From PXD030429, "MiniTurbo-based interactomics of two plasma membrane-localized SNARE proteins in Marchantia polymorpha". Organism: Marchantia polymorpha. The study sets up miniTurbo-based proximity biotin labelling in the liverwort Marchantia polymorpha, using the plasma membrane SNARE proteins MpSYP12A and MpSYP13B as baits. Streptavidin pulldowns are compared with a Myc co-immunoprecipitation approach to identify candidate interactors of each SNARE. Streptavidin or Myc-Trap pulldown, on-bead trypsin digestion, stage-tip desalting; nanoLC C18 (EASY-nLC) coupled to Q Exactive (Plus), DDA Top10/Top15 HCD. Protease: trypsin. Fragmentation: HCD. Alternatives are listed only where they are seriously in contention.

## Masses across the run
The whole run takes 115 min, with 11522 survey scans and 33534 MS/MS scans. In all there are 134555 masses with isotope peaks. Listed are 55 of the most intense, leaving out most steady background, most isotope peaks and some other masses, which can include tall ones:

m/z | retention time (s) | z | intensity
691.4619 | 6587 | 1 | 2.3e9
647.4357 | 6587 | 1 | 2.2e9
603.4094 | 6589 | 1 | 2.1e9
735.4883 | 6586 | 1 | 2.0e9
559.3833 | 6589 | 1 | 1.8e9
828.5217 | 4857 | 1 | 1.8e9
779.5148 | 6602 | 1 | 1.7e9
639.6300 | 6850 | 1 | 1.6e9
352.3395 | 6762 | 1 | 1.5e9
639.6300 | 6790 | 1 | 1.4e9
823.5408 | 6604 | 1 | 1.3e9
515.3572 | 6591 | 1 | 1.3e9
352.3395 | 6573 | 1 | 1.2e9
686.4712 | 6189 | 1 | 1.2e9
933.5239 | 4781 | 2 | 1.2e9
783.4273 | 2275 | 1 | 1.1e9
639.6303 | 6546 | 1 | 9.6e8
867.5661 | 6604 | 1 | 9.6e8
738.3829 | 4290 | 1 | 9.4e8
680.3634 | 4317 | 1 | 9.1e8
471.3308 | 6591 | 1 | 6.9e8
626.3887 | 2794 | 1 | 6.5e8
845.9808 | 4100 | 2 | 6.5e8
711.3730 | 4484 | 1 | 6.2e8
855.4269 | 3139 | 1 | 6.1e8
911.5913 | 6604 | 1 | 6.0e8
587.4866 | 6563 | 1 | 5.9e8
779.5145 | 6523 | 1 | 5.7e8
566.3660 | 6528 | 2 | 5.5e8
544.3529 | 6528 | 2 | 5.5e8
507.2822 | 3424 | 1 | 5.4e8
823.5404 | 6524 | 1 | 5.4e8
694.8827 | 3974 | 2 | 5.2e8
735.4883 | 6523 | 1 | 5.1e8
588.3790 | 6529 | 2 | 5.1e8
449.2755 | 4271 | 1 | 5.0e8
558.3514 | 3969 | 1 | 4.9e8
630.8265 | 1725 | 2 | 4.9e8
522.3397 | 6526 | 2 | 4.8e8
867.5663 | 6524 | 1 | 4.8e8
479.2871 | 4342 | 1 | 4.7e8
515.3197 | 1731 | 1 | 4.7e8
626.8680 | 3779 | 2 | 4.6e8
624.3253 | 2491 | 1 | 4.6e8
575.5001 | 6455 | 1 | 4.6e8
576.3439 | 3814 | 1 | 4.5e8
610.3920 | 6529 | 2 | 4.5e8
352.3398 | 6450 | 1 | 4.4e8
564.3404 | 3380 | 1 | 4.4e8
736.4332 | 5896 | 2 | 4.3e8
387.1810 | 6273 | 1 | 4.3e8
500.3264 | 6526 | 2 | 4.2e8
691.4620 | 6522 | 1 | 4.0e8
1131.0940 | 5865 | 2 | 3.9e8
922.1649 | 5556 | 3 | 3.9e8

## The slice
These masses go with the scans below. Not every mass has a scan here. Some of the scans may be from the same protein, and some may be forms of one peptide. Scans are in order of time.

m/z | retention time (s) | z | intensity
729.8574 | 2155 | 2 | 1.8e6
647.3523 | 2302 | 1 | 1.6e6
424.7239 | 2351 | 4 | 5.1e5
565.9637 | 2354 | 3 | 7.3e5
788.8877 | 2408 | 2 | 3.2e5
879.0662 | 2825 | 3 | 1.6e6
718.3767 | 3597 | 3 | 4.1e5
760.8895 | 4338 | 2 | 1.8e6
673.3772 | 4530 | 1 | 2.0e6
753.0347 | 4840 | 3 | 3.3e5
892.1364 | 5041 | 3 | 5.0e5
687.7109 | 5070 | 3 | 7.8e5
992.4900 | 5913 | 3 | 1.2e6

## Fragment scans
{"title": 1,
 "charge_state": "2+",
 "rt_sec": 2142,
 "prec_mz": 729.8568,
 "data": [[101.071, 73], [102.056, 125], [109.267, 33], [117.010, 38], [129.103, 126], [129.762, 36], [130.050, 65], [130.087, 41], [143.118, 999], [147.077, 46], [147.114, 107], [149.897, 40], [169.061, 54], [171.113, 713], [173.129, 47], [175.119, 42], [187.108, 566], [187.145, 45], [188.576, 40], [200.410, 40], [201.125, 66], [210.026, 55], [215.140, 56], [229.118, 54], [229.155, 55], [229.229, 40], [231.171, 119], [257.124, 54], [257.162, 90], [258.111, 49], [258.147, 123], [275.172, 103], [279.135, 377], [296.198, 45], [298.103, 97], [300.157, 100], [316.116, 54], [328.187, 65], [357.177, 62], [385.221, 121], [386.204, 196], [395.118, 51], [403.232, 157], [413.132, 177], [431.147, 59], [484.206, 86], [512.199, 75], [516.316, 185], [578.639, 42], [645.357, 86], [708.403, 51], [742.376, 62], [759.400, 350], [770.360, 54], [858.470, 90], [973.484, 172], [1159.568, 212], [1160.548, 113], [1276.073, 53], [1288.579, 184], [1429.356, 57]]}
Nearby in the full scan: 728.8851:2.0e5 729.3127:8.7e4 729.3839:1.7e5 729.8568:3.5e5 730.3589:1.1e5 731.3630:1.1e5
Interpretation: AVEGEDVNEIQQK (almost certain, 99%)
Protein: Uncharacterized protein (AXG93_1962s1700, A0A176WF98)
Peaks accounted for:
- imm Q, 101.071
- imm E, 102.056
- y(1)-H2O, 129.103
- y(1)-NH3, 130.087
- a(2), 143.118
- y(1), 147.114
- b(2), 171.113
- internal VE-CO, 201.125
- internal VE, 229.118
- internal QQ, 257.124
- y(2)-H2O, 257.162
- y(2)-NH3, 258.147
- y(2), 275.172
- internal EGE-H2O, 298.103
- b(3), 300.157
- internal EGE, 316.116
- b(4), 357.177
- y(3)-H2O, 385.221
- y(3)-NH3, 386.204
- y(3), 403.232
- y(4), 516.316
- y(5), 645.357
- y(6)-NH3, 742.376
- y(6), 759.400
- y(7), 858.470
- y(10), 1159.568

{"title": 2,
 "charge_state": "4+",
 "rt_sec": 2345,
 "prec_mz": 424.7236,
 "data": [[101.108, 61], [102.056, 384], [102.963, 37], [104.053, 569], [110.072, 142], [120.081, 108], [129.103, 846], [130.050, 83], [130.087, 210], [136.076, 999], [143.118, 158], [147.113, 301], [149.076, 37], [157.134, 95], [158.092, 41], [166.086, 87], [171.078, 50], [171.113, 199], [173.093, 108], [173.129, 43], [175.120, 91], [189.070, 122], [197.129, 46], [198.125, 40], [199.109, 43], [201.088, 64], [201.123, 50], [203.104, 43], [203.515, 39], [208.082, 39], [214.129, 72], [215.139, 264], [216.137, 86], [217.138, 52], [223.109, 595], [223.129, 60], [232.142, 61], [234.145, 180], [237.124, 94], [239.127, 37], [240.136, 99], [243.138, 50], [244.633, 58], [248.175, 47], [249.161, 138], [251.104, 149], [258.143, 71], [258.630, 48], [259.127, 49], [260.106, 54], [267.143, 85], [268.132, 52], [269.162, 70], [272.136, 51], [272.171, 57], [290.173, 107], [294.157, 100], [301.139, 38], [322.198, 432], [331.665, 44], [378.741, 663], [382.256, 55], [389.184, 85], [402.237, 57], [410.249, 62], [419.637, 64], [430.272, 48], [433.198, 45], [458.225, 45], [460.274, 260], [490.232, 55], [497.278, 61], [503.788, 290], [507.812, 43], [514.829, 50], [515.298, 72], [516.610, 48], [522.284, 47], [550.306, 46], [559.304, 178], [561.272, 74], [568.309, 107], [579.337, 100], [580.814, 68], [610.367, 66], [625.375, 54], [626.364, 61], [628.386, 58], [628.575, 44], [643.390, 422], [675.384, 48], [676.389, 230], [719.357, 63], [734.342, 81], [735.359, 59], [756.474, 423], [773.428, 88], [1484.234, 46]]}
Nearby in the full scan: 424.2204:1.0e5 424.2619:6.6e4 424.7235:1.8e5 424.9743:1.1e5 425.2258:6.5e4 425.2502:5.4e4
Interpretation: MKETAESYLGRPVSK (almost certain, 99%)
Protein: Uncharacterized protein (AXG93_1962s1700, A0A176WF98)
Peaks accounted for:
- imm K, 101.108
- imm E, 102.056
- imm M, 104.053
- y(1)-H2O, 129.103
- y(1)-NH3, 130.087
- imm Y, 136.076
- internal LG-CO, 143.118
- y(1), 147.113
- internal LG, 171.113
- internal TA, 173.093
- internal PV, 197.129
- internal AE, 201.088
- internal GR, 214.129
- y(2)-H2O, 216.137
- internal SY-CO, 223.109
- y(2), 234.145
- internal SY, 251.104
- b(5)-H2O(2+), 272.136
- y(6)(2+), 322.198
- y(7)(2+), 378.741
- b(3), 389.184
- internal GRPV, 410.249
- y(4), 430.272
- y(8)(2+), 460.274
- b(4), 490.232
- y(9)(2+), 503.788
- y(14)(3+), 522.284
- y(10)-H2O(2+), 559.304
- b(5), 561.272
- y(10)(2+), 568.309
- y(6)-H2O, 625.375
- y(6)-NH3, 626.364
- y(6), 643.390
- y(7), 756.474

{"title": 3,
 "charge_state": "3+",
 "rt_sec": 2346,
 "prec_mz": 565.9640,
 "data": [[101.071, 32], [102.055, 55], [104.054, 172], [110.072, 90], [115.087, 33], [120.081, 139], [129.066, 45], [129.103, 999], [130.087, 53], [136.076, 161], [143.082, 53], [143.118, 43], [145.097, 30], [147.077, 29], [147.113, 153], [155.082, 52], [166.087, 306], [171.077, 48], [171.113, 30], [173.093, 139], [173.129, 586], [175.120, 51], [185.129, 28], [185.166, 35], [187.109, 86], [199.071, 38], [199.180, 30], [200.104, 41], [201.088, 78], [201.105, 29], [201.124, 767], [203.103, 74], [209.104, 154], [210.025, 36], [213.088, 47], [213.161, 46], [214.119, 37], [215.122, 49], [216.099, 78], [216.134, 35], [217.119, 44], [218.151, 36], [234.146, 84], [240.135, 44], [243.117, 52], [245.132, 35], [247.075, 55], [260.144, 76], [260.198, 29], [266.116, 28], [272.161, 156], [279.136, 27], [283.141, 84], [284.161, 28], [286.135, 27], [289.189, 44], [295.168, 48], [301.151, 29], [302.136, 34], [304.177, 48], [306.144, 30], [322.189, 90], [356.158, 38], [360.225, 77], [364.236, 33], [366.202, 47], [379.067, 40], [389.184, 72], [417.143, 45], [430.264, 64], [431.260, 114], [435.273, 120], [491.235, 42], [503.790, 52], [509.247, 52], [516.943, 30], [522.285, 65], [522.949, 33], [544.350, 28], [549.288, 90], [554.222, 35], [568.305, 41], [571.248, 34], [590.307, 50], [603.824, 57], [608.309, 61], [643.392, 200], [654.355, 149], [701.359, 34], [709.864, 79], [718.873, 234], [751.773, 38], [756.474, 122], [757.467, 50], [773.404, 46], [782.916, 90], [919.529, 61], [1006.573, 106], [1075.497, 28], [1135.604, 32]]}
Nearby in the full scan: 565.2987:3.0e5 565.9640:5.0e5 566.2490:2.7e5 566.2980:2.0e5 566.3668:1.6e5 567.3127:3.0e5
Same neutral mass as scan 2, in a different charge state and at about the same time. Shared peaks include that scan's y(1), y(2), y(4), y(6), y(7), y(9)(2+), y(10)(2+) and y(14)(3+).
Interpretation: MKETAESYLGRPVSK (almost certain, 99%)
Protein: Uncharacterized protein (AXG93_1962s1700, A0A176WF98)
Peaks accounted for:
- imm E, 102.055
- imm M, 104.054
- y(1)-H2O, 129.103
- y(1)-NH3, 130.087
- imm Y, 136.076
- y(1), 147.113
- y(2)-H2O, 216.134
- y(2)-NH3, 217.119
- y(2), 234.146
- b(2)-NH3, 243.117
- b(2), 260.144
- internal PVS, 284.161
- internal ETA, 302.136
- b(3), 389.184
- y(4), 430.264
- y(9)(2+), 503.790
- y(14)(3+), 522.285
- y(10)(2+), 568.305
- y(11)(2+), 603.824
- y(6), 643.392
- y(12)(2+), 654.355
- y(13)-H2O(2+), 709.864
- y(13)(2+), 718.873
- y(7), 756.474
- y(14)(2+), 782.916
- y(8), 919.529
- y(9), 1006.573
- y(10), 1135.604

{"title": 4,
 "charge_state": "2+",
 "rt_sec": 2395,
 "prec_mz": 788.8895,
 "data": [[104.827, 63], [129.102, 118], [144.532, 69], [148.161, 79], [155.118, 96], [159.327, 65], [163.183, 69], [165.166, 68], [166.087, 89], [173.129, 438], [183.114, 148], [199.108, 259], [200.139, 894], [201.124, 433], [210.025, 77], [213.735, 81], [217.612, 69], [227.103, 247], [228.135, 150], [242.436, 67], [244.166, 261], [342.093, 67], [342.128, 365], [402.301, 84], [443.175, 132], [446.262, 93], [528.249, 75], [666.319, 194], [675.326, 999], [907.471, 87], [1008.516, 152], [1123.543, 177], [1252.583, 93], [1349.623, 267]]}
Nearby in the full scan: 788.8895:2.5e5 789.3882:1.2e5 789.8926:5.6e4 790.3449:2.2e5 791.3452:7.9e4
Interpretation: NLPEDTSSSTVTTPK (almost certain, 99%)
Protein: non-specific serine/threonine protein kinase (AXG93_2587s1440, A0A176WQP5)
Peaks accounted for:
- y(1)-H2O, 129.102
- internal TV-CO, 173.129
- internal TV-H2O, 183.114
- internal TP, 199.108
- a(2), 200.139
- internal TV, 201.124
- internal PE, 227.103
- b(2), 228.135
- y(2), 244.166
- internal PED, 342.128
- internal PEDT, 443.175
- y(4), 446.262
- y(13)-H2O(2+), 666.319
- y(13)(2+), 675.326
- y(9), 907.471
- y(10), 1008.516
- y(11), 1123.543
- y(12), 1252.583
- y(13), 1349.623

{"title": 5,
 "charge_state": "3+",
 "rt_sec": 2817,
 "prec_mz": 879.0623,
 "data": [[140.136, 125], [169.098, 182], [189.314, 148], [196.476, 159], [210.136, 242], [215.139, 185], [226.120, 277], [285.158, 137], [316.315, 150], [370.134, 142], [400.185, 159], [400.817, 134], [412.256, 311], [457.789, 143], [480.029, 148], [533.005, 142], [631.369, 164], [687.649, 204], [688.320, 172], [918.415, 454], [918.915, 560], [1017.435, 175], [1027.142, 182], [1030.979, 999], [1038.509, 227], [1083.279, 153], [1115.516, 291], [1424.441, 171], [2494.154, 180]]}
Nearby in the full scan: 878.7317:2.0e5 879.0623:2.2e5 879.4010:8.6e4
Interpretation: SSSSGPAPGAPGADQEAEYEDVKEQK with an M+1 precursor (about even, 55%); else other (about even, 45%)
Protein: Uncharacterized protein (AXG93_1962s1700, A0A176WF98), if the peptide is right
Peaks accounted for:
- internal GPA, 226.120
- y(5), 631.369
- y(16)(2+), 918.415
- y(16)(2+) M+1, 918.915
- y(19)(2+), 1030.979
- y(8), 1038.509

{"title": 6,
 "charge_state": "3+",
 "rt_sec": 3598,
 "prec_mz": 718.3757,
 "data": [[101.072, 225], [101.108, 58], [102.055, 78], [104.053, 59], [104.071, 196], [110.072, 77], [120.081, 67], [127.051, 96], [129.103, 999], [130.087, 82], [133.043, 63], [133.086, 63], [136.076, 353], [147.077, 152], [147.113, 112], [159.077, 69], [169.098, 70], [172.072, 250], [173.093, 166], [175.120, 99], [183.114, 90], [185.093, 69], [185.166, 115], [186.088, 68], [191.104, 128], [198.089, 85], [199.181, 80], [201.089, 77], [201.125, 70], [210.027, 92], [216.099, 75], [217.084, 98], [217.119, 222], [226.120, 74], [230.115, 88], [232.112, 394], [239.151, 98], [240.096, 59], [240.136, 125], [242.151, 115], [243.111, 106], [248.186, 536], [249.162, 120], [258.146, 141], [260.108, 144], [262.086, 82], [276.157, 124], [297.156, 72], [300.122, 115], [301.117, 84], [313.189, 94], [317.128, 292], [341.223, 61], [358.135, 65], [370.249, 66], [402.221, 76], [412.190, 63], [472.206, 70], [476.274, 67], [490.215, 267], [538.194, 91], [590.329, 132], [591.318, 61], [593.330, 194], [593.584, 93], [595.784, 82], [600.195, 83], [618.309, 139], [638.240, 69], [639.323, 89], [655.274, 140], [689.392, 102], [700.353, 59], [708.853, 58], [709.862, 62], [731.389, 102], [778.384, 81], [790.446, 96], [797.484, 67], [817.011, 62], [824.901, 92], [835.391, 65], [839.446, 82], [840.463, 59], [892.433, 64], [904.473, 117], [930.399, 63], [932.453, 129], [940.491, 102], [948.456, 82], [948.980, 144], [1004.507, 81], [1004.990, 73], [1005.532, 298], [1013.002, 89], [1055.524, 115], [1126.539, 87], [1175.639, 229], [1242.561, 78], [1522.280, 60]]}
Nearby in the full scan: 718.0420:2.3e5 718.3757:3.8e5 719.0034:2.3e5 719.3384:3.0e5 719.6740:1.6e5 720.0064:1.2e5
Interpretation: KQLIDAKN(deam)DADTSLYSIEK (more likely than not, 75%); else KQLIDAKNDADTSLYSIEK with an M+1 precursor (less likely, 15%)
Protein: Uncharacterized protein (AXG93_1962s1700, A0A176WF98)
Peaks accounted for, taking the likeliest candidate:
- imm Q, 101.072
- a(1), 101.108
- imm E, 102.055
- y(1)-H2O, 129.103
- y(1)-NH3, 130.087
- imm Y, 136.076
- y(1), 147.113
- b(2)-H2O, 239.151
- b(2)-NH3, 240.136
- y(2)-H2O, 258.146
- y(2), 276.157
- b(3), 370.249
- y(4), 476.274
- y(5), 639.323
- y(14)(2+), 778.384
- b(7), 797.484
- y(7), 839.446
- y(16)(2+), 892.433
- y(8), 940.491
- y(17)(2+), 948.980
- y(18)-NH3(2+), 1004.507
- y(18)(2+), 1013.002
- y(9), 1055.524

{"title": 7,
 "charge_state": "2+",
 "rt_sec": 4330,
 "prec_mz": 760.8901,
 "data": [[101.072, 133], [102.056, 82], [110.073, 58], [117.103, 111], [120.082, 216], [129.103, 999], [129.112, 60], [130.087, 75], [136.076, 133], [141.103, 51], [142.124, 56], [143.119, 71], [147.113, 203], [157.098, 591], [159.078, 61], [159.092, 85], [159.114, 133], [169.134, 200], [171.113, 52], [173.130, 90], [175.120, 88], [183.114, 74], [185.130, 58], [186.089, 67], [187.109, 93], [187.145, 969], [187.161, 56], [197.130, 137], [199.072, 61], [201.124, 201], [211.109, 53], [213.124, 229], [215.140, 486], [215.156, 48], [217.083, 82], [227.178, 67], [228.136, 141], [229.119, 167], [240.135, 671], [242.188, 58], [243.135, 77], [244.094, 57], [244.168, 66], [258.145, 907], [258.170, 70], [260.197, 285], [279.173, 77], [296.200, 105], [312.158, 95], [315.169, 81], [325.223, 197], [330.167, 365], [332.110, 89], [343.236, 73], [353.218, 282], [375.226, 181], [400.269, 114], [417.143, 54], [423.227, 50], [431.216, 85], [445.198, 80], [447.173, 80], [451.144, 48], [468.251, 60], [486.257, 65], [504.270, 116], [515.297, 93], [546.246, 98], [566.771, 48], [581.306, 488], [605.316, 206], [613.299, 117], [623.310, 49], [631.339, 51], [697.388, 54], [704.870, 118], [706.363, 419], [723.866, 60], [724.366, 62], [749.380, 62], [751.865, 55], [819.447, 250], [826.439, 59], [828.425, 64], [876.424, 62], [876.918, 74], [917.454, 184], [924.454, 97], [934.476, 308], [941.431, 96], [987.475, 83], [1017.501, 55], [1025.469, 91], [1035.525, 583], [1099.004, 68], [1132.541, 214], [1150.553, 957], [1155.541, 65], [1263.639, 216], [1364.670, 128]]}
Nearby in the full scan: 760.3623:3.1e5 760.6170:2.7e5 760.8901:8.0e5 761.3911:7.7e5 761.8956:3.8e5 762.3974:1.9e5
Interpretation: GVTLDTDLTTEDLK (almost certain, 99%)
Protein: pyruvate, phosphate dikinase (AXG93_4273s1040, A0A176VEY9)
Peaks accounted for:
- imm E, 102.056
- a(2), 129.103
- y(1)-NH3, 130.087
- y(1), 147.113
- b(2), 157.098
- internal VT-CO, 173.130
- internal VT-H2O, 183.114
- internal TL-CO, 187.145
- internal TL-H2O, 197.130
- internal DT-H2O, 199.072
- internal VT, 201.124
- internal TL, 215.140
- internal DT, 217.083
- internal LD, 229.119
- b(3)-H2O, 240.135
- y(2)-H2O, 242.188
- b(3), 258.145
- y(2), 260.197
- internal TLD-H2O, 312.158
- internal TLD, 330.167
- internal DTD, 332.110
- b(4)-H2O, 353.218
- y(3), 375.226
- internal TLDT, 431.216
- internal LDTD, 445.198
- internal TTED, 447.173
- b(5)-H2O, 468.251
- b(5), 486.257
- y(4), 504.270
- y(10)-H2O(2+), 566.771
- y(5), 605.316
- y(11)-H2O(2+), 623.310
- y(6), 706.363
- y(13)-NH3(2+), 723.866
- y(13)-NH3(2+) M+1, 724.366
- y(7), 819.447
- y(8)-NH3, 917.454
- y(8), 934.476
- y(9), 1035.525
- y(10)-H2O, 1132.541
- y(10), 1150.553
- y(11), 1263.639
- y(12), 1364.670

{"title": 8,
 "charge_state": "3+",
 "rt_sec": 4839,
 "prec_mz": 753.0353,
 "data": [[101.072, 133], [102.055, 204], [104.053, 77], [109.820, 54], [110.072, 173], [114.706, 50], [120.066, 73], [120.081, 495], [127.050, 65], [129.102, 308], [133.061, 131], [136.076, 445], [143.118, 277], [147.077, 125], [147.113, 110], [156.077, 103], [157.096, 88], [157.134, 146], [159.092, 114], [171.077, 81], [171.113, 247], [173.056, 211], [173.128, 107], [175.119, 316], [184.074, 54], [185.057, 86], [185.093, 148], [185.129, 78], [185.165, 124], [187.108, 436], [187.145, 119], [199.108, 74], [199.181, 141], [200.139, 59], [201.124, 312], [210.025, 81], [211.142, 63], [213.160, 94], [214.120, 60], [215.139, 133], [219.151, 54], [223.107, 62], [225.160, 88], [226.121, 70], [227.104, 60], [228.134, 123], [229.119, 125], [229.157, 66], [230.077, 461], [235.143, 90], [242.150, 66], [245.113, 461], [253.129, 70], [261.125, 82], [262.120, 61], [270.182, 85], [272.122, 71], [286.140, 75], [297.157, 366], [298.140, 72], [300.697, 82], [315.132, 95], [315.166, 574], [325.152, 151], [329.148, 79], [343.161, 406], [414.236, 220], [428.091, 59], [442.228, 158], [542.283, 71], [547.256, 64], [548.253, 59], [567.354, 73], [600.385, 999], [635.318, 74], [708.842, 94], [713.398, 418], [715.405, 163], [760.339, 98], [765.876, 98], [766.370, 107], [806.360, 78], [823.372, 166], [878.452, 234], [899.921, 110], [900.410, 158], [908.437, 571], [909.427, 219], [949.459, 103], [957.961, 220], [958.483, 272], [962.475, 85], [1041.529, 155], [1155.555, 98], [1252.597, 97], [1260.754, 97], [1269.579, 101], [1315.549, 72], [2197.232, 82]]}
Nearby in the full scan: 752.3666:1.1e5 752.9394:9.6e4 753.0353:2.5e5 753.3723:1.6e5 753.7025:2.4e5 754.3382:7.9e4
Interpretation: GDGLVGLDNFNNYYDPSLKR (almost certain, 99%)
Protein: UDP-glucuronate 4-epimerase (AXG93_167s1420, A0A176WPS9)
Peaks accounted for:
- imm F, 120.081
- imm Y, 136.076
- b(2), 173.056
- y(1), 175.119
- y(3)-NH3(2+), 200.139
- b(3), 230.077
- internal GLV, 270.182
- internal DGL, 286.140
- y(5)(2+), 300.697
- a(4), 315.166
- b(4)-H2O, 325.152
- b(4), 343.161
- a(5), 414.236
- b(5), 442.228
- y(5), 600.385
- y(10)(2+), 635.318
- y(11)(2+), 708.842
- y(6), 715.405
- y(12)(2+), 765.876
- y(13)(2+), 823.372
- y(15)-NH3(2+), 899.921
- y(15)(2+), 908.437
- y(16)-NH3(2+), 949.459
- y(16)(2+), 957.961
- y(8), 1041.529
- y(10)-NH3, 1252.597

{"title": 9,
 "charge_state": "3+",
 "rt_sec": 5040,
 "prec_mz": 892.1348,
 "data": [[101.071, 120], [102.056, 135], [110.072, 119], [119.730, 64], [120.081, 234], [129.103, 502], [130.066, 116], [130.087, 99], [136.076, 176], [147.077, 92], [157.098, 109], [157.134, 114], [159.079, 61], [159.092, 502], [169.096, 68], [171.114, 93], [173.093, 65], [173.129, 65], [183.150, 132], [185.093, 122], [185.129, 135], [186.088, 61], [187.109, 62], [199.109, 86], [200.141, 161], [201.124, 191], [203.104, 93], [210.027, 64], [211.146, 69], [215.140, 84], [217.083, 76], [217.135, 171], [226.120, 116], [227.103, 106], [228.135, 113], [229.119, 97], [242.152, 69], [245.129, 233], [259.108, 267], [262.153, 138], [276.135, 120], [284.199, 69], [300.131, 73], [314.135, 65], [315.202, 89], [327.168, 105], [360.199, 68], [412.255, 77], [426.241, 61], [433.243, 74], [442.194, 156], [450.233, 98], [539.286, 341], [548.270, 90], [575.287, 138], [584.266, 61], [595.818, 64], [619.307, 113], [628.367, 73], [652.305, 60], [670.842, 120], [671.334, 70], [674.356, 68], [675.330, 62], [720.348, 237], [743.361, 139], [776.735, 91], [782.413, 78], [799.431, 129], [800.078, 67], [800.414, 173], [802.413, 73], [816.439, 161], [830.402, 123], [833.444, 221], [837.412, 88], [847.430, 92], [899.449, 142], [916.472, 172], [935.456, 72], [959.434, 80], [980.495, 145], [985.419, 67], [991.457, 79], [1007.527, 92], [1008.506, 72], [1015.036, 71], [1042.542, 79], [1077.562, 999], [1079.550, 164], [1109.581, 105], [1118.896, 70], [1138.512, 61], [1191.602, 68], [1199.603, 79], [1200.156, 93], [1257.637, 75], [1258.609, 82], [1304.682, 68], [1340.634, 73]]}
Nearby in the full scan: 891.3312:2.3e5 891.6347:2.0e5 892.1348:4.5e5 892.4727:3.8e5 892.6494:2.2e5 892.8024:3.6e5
Interpretation: AKVELSSTPQTDINLPFITADASGAK (almost certain, 99%)
Protein: Uncharacterized protein (AXG93_1962s1700, A0A176WF98)
Peaks accounted for:
- imm Q, 101.071
- imm E, 102.056
- imm F, 120.081
- y(1)-H2O, 129.103
- y(1)-NH3, 130.087
- y(4)-NH3(2+), 173.093
- b(2), 200.141
- y(2)-NH3, 201.124
- internal TPQ, 327.168
- y(5), 433.243
- internal PQTD, 442.194
- y(11)(2+), 539.286
- y(6), 548.270
- y(12)(2+), 595.818
- y(7), 619.307
- b(6), 628.367
- y(8), 720.348
- b(15)(2+), 799.431
- b(8), 816.439
- y(9), 833.444
- y(10), 980.495
- y(11), 1077.562
- b(23)-H2O(2+), 1191.602
- b(12), 1257.637
- y(13), 1304.682

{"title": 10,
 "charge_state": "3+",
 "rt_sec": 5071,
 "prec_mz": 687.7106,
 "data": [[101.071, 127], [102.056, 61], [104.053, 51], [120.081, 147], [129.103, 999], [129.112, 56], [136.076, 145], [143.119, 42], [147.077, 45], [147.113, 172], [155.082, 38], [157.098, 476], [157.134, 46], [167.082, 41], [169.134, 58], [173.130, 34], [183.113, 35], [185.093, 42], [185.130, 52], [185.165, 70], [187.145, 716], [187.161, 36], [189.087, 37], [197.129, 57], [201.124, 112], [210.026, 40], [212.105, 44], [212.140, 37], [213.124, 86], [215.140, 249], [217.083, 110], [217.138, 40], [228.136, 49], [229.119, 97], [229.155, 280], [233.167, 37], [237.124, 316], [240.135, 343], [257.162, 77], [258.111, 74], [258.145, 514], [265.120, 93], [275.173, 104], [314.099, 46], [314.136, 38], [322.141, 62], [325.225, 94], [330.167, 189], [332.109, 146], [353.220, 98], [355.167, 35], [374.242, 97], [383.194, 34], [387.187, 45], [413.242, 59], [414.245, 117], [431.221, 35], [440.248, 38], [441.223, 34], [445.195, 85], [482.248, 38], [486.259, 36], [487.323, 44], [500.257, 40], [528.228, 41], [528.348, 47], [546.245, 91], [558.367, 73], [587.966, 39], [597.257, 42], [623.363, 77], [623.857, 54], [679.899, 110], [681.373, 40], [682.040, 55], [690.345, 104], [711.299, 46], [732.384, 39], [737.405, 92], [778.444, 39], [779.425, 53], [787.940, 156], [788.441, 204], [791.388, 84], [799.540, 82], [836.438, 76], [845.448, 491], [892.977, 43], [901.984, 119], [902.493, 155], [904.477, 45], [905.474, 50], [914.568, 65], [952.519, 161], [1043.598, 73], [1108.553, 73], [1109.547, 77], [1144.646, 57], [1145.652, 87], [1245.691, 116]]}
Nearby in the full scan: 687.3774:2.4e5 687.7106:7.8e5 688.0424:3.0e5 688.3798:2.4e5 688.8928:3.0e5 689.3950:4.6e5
Interpretation: GVTLDTDLTTEDLKALVQK with an M+1 precursor (almost certain, 99%)
Protein: pyruvate, phosphate dikinase (AXG93_4273s1040, A0A176VEY9)
Peaks accounted for:
- imm Q, 101.071
- imm E, 102.056
- a(2), 129.103
- y(1), 147.113
- b(2), 157.098
- internal AL-CO, 157.134
- internal VT-CO, 173.130
- internal VT-H2O, 183.113
- internal AL, 185.130
- internal TL-CO, 187.145
- internal DT-CO, 189.087
- internal TL-H2O, 197.129
- internal VT, 201.124
- internal TL, 215.140
- internal DT, 217.083
- internal VQ, 228.136
- internal LD, 229.119
- b(3)-H2O, 240.135
- y(2)-H2O, 257.162
- b(3), 258.145
- y(2), 275.173
- internal DTD-H2O, 314.099
- internal TLD, 330.167
- internal DTD, 332.109
- b(4)-H2O, 353.220
- y(3), 374.242
- internal LDTD, 445.195
- b(5), 486.259
- y(4), 487.323
- y(5), 558.367
- y(11)(2+), 623.363
- y(12)(2+), 679.899
- prec-H2O(3+), 681.373
- y(13)(2+), 737.405
- y(14)-NH3(2+), 779.425
- y(14)(2+), 787.940
- y(14)(2+) M+1, 788.441
- y(7), 799.540
- y(15)-H2O(2+), 836.438
- y(15)(2+), 845.448
- y(16)-H2O(2+), 892.977
- y(16)(2+), 901.984
- y(16)(2+) M+1, 902.493
- y(8), 914.568
- y(17)(2+), 952.519
- y(9), 1043.598
- y(10), 1144.646
- y(10) M+1, 1145.652
- y(11), 1245.691

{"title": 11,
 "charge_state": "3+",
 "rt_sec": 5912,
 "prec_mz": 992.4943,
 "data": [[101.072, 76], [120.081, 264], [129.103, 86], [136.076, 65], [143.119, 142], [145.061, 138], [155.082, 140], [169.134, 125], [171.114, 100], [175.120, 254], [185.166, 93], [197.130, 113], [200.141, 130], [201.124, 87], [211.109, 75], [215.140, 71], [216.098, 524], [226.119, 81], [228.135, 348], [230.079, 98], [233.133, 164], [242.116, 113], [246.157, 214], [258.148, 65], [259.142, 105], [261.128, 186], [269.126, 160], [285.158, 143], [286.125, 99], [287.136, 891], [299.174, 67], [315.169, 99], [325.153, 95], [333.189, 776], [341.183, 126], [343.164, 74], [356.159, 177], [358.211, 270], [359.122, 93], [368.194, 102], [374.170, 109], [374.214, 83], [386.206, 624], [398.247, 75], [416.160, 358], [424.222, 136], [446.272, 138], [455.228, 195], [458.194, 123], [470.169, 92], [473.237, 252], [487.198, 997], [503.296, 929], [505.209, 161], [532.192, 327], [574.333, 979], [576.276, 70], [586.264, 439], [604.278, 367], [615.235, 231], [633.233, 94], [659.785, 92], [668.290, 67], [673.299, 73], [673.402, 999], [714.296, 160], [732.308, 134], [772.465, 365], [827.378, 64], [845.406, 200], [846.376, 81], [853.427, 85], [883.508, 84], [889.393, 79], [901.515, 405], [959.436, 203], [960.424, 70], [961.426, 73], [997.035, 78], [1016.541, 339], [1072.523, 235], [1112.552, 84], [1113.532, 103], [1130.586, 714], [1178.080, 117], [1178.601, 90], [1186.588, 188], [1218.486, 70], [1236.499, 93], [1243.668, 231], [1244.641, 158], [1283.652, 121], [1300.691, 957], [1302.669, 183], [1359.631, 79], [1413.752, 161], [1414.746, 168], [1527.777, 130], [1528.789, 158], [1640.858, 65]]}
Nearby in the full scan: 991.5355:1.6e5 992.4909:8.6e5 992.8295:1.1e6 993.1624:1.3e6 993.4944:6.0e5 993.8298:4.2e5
Interpretation: SGAAVSMPGMMDTVLNLGLNDEVVAGLSAR (almost certain, 99%)
Protein: pyruvate, phosphate dikinase (AXG93_4273s1040, A0A176VEY9)
Peaks accounted for:
- internal AV-CO, 143.119
- b(2), 145.061
- internal PG, 155.082
- internal AV, 171.114
- y(1), 175.120
- internal LN-CO, 200.141
- internal TV, 201.124
- b(3), 216.098
- internal LN, 228.135
- internal ND, 230.079
- y(2), 246.157
- internal AVS, 258.148
- a(4), 259.142
- b(4)-H2O, 269.126
- internal NLG, 285.158
- internal MPG, 286.125
- b(4), 287.136
- internal GAAV, 299.174
- y(3), 333.189
- internal LND, 343.164
- a(5), 358.211
- internal NDE, 359.122
- b(5)-H2O, 368.194
- b(5), 386.206
- y(4), 446.272
- b(6)-H2O, 455.228
- b(6), 473.237
- y(5), 503.296
- internal PGMMD, 532.192
- y(6), 574.333
- b(7)-H2O, 586.264
- b(7), 604.278
- y(7), 673.402
- y(8), 772.465
- y(9)-H2O, 883.508
- b(10), 889.393
- y(9), 901.515
- y(10), 1016.541
- y(11), 1130.586
- b(13), 1236.499
- y(12), 1243.668
- y(13)-NH3, 1283.652
- y(13), 1300.691

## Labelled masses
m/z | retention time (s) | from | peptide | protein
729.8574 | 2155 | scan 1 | AVEGEDVNEIQQK | Uncharacterized protein (A0A176WF98)
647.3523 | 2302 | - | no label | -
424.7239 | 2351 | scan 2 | MKETAESYLGRPVSK | Uncharacterized protein (A0A176WF98)
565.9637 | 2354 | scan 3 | MKETAESYLGRPVSK | Uncharacterized protein (A0A176WF98)
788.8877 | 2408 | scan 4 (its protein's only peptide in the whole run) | NLPEDTSSSTVTTPK | non-specific serine/threonine protein kinase (A0A176WQP5) (rests on one peptide)
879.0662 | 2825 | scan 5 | SSSSGPAPGAPGADQEAEYEDVKEQK with an M+1 precursor (uncertain) | Uncharacterized protein (A0A176WF98), if the peptide is right
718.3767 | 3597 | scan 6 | KQLIDAKN(deam)DADTSLYSIEK (uncertain) | Uncharacterized protein (A0A176WF98)
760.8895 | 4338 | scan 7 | GVTLDTDLTTEDLK | pyruvate, phosphate dikinase (A0A176VEY9)
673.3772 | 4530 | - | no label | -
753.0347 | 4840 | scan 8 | GDGLVGLDNFNNYYDPSLKR | UDP-glucuronate 4-epimerase (A0A176WPS9)
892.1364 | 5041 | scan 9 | AKVELSSTPQTDINLPFITADASGAK | Uncharacterized protein (A0A176WF98)
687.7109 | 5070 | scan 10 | GVTLDTDLTTEDLKALVQK with an M+1 precursor | pyruvate, phosphate dikinase (A0A176VEY9)
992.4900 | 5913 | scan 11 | SGAAVSMPGMMDTVLNLGLNDEVVAGLSAR | pyruvate, phosphate dikinase (A0A176VEY9)

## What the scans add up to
- Scans 1, 2, 3, 6 and 9: 4 peptides of Uncharacterized protein (AXG93_1962s1700, A0A176WF98). These scans cover residues 187-201, 327-352, 588-606 and 633-645 of its 690 residues. Scan 5 may belong here too.
- Scans 7, 10 and 11: 3 peptides of pyruvate, phosphate dikinase (AXG93_4273s1040, A0A176VEY9). These scans cover residues 311-340 and 381-399 of its 1090 residues.